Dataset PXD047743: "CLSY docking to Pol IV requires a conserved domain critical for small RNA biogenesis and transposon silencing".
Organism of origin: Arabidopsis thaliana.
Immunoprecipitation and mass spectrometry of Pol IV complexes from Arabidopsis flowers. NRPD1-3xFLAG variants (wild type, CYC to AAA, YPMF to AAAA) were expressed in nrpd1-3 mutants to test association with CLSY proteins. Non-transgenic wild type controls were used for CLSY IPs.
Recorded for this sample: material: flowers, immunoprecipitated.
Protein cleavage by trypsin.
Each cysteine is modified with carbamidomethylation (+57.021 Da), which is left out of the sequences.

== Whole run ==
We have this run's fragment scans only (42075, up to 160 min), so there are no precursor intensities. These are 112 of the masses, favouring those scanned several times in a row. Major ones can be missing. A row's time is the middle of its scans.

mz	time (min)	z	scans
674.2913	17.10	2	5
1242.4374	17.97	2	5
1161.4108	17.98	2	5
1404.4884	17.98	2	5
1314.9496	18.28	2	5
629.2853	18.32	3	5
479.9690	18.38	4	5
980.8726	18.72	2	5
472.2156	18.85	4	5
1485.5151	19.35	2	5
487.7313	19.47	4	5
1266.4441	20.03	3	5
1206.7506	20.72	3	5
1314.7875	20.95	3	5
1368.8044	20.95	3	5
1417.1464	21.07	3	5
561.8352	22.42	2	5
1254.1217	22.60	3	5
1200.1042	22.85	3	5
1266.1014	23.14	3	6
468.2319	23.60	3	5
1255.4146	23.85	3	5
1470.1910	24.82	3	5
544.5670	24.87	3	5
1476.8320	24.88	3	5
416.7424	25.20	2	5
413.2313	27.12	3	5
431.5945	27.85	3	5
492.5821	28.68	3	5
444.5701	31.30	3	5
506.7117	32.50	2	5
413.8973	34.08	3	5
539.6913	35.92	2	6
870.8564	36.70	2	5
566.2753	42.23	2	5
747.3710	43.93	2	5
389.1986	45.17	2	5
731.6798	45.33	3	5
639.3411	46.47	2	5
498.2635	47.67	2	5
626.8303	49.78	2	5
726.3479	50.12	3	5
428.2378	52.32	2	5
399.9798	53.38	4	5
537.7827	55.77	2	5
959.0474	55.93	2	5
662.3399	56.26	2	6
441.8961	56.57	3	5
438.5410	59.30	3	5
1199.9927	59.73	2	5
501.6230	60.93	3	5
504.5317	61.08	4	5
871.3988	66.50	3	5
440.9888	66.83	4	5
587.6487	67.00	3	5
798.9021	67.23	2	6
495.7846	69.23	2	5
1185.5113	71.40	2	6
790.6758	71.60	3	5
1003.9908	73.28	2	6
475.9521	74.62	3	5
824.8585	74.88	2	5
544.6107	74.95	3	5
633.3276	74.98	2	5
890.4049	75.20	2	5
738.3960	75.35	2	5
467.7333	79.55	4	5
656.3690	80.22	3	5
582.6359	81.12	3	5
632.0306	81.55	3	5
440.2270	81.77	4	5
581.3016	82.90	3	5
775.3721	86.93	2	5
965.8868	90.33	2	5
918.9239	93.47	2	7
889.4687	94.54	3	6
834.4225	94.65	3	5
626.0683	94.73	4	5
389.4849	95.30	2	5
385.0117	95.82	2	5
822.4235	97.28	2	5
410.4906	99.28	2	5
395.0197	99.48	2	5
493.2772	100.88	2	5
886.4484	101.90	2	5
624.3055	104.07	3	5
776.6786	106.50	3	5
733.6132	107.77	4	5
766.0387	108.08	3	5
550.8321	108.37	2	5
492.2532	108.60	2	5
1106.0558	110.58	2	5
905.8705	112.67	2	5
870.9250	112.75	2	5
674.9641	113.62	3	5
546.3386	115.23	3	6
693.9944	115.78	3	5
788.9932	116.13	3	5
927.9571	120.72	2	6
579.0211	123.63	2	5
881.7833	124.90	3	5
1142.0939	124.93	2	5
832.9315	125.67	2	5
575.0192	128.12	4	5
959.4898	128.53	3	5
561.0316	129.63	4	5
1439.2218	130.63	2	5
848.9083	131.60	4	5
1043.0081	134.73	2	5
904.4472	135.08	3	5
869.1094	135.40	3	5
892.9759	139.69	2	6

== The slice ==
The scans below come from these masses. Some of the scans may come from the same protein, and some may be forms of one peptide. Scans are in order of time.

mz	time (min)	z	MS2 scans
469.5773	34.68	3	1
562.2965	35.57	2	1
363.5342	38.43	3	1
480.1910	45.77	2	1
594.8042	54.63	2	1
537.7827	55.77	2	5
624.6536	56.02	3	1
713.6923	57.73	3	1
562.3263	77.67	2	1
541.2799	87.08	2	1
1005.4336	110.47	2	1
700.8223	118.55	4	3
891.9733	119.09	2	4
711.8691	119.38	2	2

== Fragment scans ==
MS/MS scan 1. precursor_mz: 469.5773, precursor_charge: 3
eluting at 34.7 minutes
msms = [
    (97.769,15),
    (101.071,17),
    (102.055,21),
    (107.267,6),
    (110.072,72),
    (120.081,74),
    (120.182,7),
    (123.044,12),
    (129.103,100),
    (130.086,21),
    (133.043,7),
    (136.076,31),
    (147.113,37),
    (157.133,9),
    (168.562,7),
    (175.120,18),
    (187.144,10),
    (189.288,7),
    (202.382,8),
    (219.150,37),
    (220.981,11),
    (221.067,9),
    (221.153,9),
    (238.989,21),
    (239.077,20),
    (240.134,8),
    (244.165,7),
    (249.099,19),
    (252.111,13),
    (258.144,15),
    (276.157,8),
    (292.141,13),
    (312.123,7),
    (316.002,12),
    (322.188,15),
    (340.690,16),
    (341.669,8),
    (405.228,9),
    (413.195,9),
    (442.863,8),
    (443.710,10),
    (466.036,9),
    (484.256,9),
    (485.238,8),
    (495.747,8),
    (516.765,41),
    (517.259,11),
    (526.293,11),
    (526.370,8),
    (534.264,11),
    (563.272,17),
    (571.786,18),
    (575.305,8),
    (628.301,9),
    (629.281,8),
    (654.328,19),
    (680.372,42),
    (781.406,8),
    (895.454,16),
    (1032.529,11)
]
Proposed peptides: {"VFQHNTPGHLEK": "99%"}
Source protein: Long chain base biosynthesis protein 2b (LCB2b, Q9M304)
Ions assigned:
mz,ion
129.10,y1-18
120.08,imm. F
110.07,imm. H
680.37,y6
516.77,y9(2+)
147.11,y1
219.15,a2
102.06,imm. E
130.09,y1-17
654.33,y11(2+)
571.79,y10-18(2+)
101.07,imm. Q
895.45,y8
340.69,y6(2+)
258.14,y2-18
252.11,internal HN
292.14,internal PGH
526.29,y4
534.26,internal PGHLE
1032.53,y9
413.20,internal FQH
276.16,y2
781.41,y7

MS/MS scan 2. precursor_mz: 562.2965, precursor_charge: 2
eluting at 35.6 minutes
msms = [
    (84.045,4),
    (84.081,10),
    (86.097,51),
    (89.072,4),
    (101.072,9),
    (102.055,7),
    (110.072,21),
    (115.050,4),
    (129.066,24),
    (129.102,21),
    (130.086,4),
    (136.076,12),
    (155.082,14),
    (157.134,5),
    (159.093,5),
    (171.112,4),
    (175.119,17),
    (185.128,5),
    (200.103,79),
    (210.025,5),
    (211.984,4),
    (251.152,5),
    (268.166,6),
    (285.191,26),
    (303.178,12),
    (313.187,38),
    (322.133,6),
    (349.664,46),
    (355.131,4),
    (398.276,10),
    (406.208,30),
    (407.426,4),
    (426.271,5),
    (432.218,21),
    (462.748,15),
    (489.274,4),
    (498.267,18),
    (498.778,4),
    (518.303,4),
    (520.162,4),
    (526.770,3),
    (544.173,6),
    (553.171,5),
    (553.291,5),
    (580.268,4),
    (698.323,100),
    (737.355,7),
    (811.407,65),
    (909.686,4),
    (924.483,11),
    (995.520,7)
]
Proposed peptides: {"GAALLHEEGAR": "99%"}
Source protein: Ribose-phosphate pyrophosphokinase 2, chloroplastic (PRS2, Q42583)
Ions assigned:
mz,ion
698.32,y6
200.10,b3
811.41,y7
86.10,imm. L/I
349.66,y6(2+)
313.19,b4
406.21,y7(2+)
285.19,a4
129.07,b2
432.22,y4
110.07,imm. H
498.27,y9(2+)
175.12,y1
462.75,y8(2+)
303.18,y3
924.48,y8
398.28,a5
101.07,a2
102.06,imm. E
995.52,y9
251.15,internal LH
553.29,precursor-18(2+)
185.13,internal AL
426.27,b5
157.13,internal AL-28
84.05,imm. E-18

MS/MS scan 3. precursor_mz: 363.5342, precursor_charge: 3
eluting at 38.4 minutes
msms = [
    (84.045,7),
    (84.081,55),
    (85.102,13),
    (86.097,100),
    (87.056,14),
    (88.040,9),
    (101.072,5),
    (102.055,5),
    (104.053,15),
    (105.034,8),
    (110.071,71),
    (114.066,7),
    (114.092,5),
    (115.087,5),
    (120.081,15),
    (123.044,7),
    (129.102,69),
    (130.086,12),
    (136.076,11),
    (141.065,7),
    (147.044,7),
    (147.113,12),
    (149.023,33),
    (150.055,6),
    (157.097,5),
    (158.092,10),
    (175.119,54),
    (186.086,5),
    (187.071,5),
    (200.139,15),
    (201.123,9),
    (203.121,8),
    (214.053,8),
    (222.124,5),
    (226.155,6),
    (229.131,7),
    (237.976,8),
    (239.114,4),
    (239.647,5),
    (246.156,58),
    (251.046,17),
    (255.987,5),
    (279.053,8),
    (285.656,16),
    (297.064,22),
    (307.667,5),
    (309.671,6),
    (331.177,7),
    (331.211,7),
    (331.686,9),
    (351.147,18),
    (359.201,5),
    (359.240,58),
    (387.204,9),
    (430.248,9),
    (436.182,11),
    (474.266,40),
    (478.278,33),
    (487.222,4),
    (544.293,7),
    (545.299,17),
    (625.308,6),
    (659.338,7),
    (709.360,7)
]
Proposed peptides: {"AKMVNADLAR": "99%"}
Source protein: Large ribosomal subunit protein uL4y (RPL4D, P49691) (or a close relative)
Ions assigned:
mz,ion
86.10,imm. L/I
359.24,y3
246.16,y2
84.08,imm. K-17
175.12,y1
474.27,y4
545.30,y5
104.05,imm. M
200.14,b2
87.06,imm. N
158.09,y1-17
88.04,imm. D
430.25,b4
229.13,y2-17
544.29,b5
331.18,b3

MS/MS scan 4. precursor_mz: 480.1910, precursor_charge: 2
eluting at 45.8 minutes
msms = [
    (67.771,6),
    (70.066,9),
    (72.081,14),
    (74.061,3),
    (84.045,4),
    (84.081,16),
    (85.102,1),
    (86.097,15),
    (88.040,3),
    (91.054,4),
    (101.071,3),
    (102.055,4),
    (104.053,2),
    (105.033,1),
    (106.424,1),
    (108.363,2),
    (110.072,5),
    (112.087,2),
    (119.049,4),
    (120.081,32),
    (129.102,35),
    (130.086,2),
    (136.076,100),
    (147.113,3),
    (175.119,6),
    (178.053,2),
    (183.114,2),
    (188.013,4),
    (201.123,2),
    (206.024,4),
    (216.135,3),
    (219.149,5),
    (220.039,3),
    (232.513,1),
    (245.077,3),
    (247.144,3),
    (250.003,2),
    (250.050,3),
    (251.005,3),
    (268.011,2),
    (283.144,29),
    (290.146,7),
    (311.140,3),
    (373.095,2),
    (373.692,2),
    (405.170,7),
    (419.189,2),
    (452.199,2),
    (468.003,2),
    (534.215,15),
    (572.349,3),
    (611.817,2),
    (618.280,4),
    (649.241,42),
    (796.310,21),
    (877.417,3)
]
Proposed peptides: {"YFDEDRD": "99%"}
Source protein: Excitatory amino acid transporter (At4g20150, Q94AL6)
Ions assigned:
mz,ion
136.08,imm. Y
649.24,y5
120.08,imm. F
283.14,a2
796.31,y6
534.22,y4
405.17,y3
290.15,y2
102.06,imm. E
84.05,imm. E-18
88.04,imm. D
311.14,b2
245.08,internal DE
112.09,imm. R-17

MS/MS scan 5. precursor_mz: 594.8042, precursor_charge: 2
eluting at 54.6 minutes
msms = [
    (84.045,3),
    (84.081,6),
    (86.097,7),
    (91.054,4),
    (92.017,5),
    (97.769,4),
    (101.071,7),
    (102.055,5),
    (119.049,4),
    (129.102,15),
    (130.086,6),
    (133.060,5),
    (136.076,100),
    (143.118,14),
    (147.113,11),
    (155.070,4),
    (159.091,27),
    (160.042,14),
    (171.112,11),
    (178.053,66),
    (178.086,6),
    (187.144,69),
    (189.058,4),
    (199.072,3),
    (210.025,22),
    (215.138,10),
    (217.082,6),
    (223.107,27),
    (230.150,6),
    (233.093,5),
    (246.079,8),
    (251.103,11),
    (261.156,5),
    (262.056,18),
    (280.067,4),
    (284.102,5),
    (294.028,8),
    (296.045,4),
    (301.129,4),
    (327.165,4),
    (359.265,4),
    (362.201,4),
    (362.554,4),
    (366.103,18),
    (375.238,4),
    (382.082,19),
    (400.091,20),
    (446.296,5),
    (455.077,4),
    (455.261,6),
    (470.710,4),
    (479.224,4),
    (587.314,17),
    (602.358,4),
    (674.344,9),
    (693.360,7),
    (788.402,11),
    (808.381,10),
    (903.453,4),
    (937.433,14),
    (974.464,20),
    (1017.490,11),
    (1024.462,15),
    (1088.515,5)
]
Proposed peptides: {"TIWNSPQTKN": "90%"}
Source protein: NAD(P)H-quinone oxidoreductase subunit I, chloroplastic (ndhI, P56755)
Ions assigned:
mz,ion
187.14,a2
159.09,imm. W
974.46,y8
587.31,y5
215.14,b2
674.34,y6
101.07,imm. Q
86.10,imm. L/I
84.08,imm. K-17
455.26,internal PQTK
133.06,y1
261.16,y2
362.20,y3
479.22,y8-17(2+)
327.17,internal PQT
84.05,imm. Q-17

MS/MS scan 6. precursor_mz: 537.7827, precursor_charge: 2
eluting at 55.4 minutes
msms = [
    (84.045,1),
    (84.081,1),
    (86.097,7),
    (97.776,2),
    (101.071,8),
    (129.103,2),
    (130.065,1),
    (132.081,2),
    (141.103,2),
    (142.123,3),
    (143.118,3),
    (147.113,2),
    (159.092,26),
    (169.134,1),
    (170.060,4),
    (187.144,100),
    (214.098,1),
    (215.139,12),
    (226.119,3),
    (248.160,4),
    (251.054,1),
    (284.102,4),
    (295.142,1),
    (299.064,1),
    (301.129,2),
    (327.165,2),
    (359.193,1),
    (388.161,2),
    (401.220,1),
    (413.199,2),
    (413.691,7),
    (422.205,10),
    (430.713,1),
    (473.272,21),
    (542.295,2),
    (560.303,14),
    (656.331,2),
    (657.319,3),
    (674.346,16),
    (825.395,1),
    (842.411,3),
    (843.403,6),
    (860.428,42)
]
Against scan 5, the neutral mass is about 114.04 Da lighter. The peaks in common include scan 5's b2. Moved by the same mass: scan 5's y2 to 147.11 (y1 here), y3 to 248.16 (y2 here), y5 to 473.27 (y4 here), y6 to 560.30 (y5 here), y8 to 860.43 (y7 here).
Proposed peptides: {"TIWNSPQTK": "99%"}
Source protein: NAD(P)H-quinone oxidoreductase subunit I, chloroplastic (ndhI, P56755)
Ions assigned:
mz,ion
187.14,a2
860.43,y7
159.09,imm. W
473.27,y4
674.35,y6
560.30,y5
215.14,b2
422.21,y7-17(2+)
101.07,imm. Q
86.10,imm. L/I
843.40,y7-17
248.16,y2
226.12,internal PQ
842.41,y7-18
657.32,y6-17
301.13,internal WN
542.30,y5-18
388.16,internal WNS
129.10,y1-18
147.11,y1
656.33,y6-18
327.17,internal PQT
430.71,y7(2+)
84.05,imm. Q-17
84.08,imm. K-17
401.22,b3
359.19,y3-17

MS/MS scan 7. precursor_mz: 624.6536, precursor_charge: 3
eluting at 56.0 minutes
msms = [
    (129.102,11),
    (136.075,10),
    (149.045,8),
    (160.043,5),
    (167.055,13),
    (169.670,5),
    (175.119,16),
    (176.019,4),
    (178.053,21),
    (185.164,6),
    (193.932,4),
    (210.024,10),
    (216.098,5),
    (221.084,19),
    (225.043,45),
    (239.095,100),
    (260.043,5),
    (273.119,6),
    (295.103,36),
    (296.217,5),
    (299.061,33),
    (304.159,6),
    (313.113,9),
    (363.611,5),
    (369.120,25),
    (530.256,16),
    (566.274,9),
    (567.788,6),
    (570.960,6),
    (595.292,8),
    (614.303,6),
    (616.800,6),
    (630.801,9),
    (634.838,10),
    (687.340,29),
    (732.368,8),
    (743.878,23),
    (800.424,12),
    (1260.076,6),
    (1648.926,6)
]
Proposed peptides: {"GSQLLLEDSKRDPEER": "99%"}
Source protein: Cwf15 / Cwc15 cell cycle control family protein (EMB2769, Q9LK52)
Ions assigned:
mz,ion
687.34,y11(2+)
743.88,y12(2+)
530.26,y4
175.12,y1
800.42,y13(2+)
630.80,y10(2+)
566.27,y9(2+)
304.16,y2
273.12,b3

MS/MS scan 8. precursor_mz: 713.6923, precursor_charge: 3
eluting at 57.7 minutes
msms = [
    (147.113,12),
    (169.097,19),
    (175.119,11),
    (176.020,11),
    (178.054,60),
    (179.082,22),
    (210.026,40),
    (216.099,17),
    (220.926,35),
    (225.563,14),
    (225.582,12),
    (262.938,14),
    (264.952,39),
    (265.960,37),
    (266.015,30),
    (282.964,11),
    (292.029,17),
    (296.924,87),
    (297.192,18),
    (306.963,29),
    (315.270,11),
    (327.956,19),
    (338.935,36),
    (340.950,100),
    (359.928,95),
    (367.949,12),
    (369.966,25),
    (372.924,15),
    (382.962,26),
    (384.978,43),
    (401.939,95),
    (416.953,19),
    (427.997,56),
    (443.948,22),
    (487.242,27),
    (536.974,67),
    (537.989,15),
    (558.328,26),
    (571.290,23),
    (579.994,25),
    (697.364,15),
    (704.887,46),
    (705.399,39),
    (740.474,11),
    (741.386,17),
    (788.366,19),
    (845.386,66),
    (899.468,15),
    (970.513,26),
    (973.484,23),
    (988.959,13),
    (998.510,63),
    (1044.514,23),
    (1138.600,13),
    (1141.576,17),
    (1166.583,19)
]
Proposed peptides: {"(+42.01)-TTAARPTWAPAKGGNEQGGAR": "90%"}
Source protein: Cwf15 / Cwc15 cell cycle control family protein (EMB2769, Q9LK52)
Ions assigned:
mz,ion
845.39,y9
998.51,b9
487.24,y10(2+)
970.51,a9
1044.51,y11
973.48,y10
571.29,y12(2+)
1166.58,b11
788.37,y8
1141.58,y12
741.39,b7
1138.60,a11
175.12,y1

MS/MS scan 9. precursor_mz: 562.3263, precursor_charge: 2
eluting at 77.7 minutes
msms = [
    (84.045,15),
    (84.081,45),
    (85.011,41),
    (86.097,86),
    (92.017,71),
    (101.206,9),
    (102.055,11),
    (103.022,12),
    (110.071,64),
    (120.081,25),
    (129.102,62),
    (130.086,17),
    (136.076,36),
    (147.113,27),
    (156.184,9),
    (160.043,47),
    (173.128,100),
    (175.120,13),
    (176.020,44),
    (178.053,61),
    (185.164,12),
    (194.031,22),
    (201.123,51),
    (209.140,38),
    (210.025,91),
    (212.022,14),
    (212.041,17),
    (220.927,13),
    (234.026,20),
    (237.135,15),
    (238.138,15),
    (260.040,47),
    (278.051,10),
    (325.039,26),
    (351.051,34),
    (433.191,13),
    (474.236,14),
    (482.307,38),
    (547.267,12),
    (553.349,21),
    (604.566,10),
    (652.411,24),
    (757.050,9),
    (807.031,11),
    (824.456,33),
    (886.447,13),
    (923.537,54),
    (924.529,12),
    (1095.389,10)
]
Proposed peptides: {"TVVGDVAPIPR": "99%"}
Source protein: Amino acid transporter AVT6A (AVT6A, Q9LI61)
Ions assigned:
mz,ion
173.13,a2
86.10,imm. L/I
923.54,y9
201.12,b2
482.31,y4
824.46,y8
652.41,y6
553.35,y5
175.12,y1

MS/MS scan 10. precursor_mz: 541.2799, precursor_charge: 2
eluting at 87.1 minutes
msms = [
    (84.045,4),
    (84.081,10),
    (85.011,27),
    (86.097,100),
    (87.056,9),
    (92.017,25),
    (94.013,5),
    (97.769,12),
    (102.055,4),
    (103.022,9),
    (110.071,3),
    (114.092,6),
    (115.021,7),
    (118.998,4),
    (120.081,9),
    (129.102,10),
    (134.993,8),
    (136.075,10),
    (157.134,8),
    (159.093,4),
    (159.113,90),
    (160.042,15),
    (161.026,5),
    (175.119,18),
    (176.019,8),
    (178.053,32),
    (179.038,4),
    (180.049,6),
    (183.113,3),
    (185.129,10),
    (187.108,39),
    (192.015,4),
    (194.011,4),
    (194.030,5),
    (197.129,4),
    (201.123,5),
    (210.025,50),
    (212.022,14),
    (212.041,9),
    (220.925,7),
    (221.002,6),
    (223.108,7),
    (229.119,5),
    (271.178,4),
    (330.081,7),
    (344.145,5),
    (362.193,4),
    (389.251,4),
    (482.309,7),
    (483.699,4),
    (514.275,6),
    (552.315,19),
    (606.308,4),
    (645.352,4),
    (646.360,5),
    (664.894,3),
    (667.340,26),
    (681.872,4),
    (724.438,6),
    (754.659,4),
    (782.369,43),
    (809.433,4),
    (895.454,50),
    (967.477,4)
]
Proposed peptides: {"SVIDDYTIR": "99%"}
Source protein: NAD(P)H-quinone oxidoreductase subunit I, chloroplastic (ndhI, P56755)
Ions assigned:
mz,ion
86.10,imm. L/I
159.11,a2
895.45,y7
782.37,y6
187.11,b2
667.34,y5
552.32,y4
175.12,y1
136.08,imm. Y
229.12,internal ID
344.15,internal IDD
201.12,internal ID-28
389.25,y3
271.18,y2-17

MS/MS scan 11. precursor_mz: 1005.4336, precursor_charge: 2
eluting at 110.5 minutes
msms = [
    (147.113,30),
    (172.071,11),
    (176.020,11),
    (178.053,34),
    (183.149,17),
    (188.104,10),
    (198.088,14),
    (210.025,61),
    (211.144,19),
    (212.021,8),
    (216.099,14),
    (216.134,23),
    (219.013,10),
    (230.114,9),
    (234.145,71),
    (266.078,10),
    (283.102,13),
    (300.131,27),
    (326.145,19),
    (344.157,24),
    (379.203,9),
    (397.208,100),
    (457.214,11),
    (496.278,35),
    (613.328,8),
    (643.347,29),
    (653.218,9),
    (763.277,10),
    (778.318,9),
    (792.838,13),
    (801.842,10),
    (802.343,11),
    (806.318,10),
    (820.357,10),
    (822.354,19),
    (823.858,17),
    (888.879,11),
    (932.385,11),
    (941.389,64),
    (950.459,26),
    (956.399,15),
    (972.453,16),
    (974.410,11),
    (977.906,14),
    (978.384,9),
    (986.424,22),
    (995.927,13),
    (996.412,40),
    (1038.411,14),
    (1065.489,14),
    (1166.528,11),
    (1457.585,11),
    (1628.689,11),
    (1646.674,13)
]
Proposed peptides: {"SGM(+15.99)ASNSSVGCSLIDMYSK": "15%", "SGMASNSSVGCSLIDM(+15.99)YSK": "15%", "other": "70%"}
Source protein: Pentatricopeptide repeat-containing protein At3g02330, mitochondrial (PCMP-E90, Q9FWA6), if the peptide is right
Ions assigned for the leading candidate:
mz,ion
397.21,y3
234.15,y2
996.41,precursor-18(2+)
147.11,y1
216.13,y2-18
379.20,y3-18

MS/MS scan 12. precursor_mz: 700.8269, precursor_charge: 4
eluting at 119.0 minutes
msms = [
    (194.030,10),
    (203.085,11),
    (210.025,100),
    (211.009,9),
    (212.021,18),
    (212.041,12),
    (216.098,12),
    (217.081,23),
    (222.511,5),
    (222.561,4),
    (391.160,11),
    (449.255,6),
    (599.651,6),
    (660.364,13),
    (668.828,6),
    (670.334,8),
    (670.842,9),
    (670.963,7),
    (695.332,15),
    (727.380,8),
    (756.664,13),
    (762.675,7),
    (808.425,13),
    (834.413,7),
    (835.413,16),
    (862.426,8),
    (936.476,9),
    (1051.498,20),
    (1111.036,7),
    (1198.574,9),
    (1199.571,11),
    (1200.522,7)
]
Proposed peptides: unknown

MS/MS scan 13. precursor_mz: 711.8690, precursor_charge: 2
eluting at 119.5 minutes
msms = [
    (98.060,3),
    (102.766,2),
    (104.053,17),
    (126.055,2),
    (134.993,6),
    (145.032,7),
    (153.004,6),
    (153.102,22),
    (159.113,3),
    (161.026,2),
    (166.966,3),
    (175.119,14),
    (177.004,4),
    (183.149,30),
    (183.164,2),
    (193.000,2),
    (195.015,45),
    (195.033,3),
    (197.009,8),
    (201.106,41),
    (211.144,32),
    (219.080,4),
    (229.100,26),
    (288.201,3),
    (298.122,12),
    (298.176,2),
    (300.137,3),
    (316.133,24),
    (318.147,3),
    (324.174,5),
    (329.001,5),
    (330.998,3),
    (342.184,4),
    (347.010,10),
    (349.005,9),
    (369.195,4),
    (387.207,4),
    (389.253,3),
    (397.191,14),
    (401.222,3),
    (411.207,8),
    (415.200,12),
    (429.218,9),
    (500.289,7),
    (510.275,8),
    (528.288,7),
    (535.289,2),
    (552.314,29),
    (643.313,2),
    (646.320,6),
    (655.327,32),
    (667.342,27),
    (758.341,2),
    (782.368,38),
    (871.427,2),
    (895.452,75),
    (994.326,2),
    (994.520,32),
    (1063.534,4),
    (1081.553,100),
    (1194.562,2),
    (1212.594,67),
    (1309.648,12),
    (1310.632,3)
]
Compared with scan 10, the neutral mass is about 341.18 Da heavier. Recurring here: that scan's y1, y3, y4, y5, y6 and y7. Shifted by that mass: scan 10's b2 to 528.29 (b5 here).
Proposed peptides: {"LPMSVIDDYTIR": "99%"}
Source protein: NAD(P)H-quinone oxidoreductase subunit I, chloroplastic (ndhI, P56755)
Ions assigned:
mz,ion
1081.55,y9
895.45,y7
1212.59,y10
201.11,internal PM-28
782.37,y6
655.33,y11(2+)
994.52,y8
211.14,b2
183.15,a2
552.31,y4
667.34,y5
229.10,internal PM
316.13,internal PMS
104.05,imm. M
175.12,y1
415.20,internal PMSV
298.12,internal PMS-18
1309.65,y11
429.22,b4
411.21,b4-18
510.28,b5-18
500.29,a5
528.29,b5
646.32,y11-18(2+)
324.17,b3-18
342.18,b3
219.08,internal MS
1063.53,y9-18
318.15,internal MSV
300.14,internal MSV-18
389.25,y3
288.20,y2
401.22,a4
643.31,internal PMSVID
535.29,y4-17
871.43,b8

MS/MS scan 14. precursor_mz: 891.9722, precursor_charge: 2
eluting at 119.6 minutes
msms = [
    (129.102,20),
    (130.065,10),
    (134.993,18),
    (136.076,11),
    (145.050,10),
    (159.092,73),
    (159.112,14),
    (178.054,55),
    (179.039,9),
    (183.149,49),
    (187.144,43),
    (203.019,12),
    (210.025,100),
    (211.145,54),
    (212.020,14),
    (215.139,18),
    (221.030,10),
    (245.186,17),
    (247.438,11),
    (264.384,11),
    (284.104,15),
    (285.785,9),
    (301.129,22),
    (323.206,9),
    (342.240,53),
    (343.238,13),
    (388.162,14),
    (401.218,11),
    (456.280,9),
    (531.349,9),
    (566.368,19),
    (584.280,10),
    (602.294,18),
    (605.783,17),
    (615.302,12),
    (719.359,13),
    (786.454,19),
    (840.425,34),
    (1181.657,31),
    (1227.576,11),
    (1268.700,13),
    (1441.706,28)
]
Relative to scan 6, the neutral mass is about 708.38 Da heavier. Recurring here: scan 6's b2 and b3. Moved by the same mass: that scan's y4 to 1181.66 (y11 here).
Proposed peptides: {"TIWNSPQTKN(+0.98)GVNPLI": "80%", "TIWNSPQ(+0.98)TKNGVNPLI": "5%", "other": "15%"}
Source protein: NAD(P)H-quinone oxidoreductase subunit I, chloroplastic (ndhI, P56755)
Ions assigned for the leading candidate:
mz,ion
159.09,imm. W
342.24,y3
187.14,a2
1181.66,y11
1441.71,b13
602.29,b5
215.14,b2
245.19,y2
388.16,internal WNS
401.22,b3
584.28,b5-18
456.28,y4

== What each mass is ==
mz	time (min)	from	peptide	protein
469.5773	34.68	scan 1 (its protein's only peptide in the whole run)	VFQHNTPGHLEK	LCB2b (rests on one peptide)
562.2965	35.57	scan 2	GAALLHEEGAR	PRS2
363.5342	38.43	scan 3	AKMVNADLAR	RPL4D (or a close relative)
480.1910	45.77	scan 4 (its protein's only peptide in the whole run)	YFDEDRD	Excitatory amino acid transporter (Q94AL6) (rests on one peptide)
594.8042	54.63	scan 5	TIWNSPQTKN	ndhI
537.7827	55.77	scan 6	TIWNSPQTK	ndhI
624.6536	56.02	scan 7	GSQLLLEDSKRDPEER	Cwf15 / Cwc15 cell cycle control family protein (Q9LK52)
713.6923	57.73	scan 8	(+42.01)-TTAARPTWAPAKGGNEQGGAR	Cwf15 / Cwc15 cell cycle control family protein (Q9LK52)
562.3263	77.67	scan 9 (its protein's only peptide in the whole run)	TVVGDVAPIPR	AVT6A (rests on one peptide)
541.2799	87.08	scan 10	SVIDDYTIR	ndhI
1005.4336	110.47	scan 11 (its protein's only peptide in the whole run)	SGM(+15.99)ASNSSVGCSLIDMYSK (only a guess)	PCMP-E90, if the peptide is right (rests on one peptide)
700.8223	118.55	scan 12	unlabelled	-
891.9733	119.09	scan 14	TIWNSPQTKN(+0.98)GVNPLI (site uncertain)	ndhI
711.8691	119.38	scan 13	LPMSVIDDYTIR	ndhI

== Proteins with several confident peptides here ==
- Scans 5, 6, 10, 13 and 14: 5 peptides of NAD(P)H-quinone oxidoreductase subunit I, chloroplastic (ndhI, P56755). These scans cover residues 145-172 of its 172 residues.
- Scans 7 and 8: 2 peptides of Cwf15 / Cwc15 cell cycle control family protein (EMB2769, Q9LK52). These scans cover residues 2-22 and 87-102 of its 230 residues.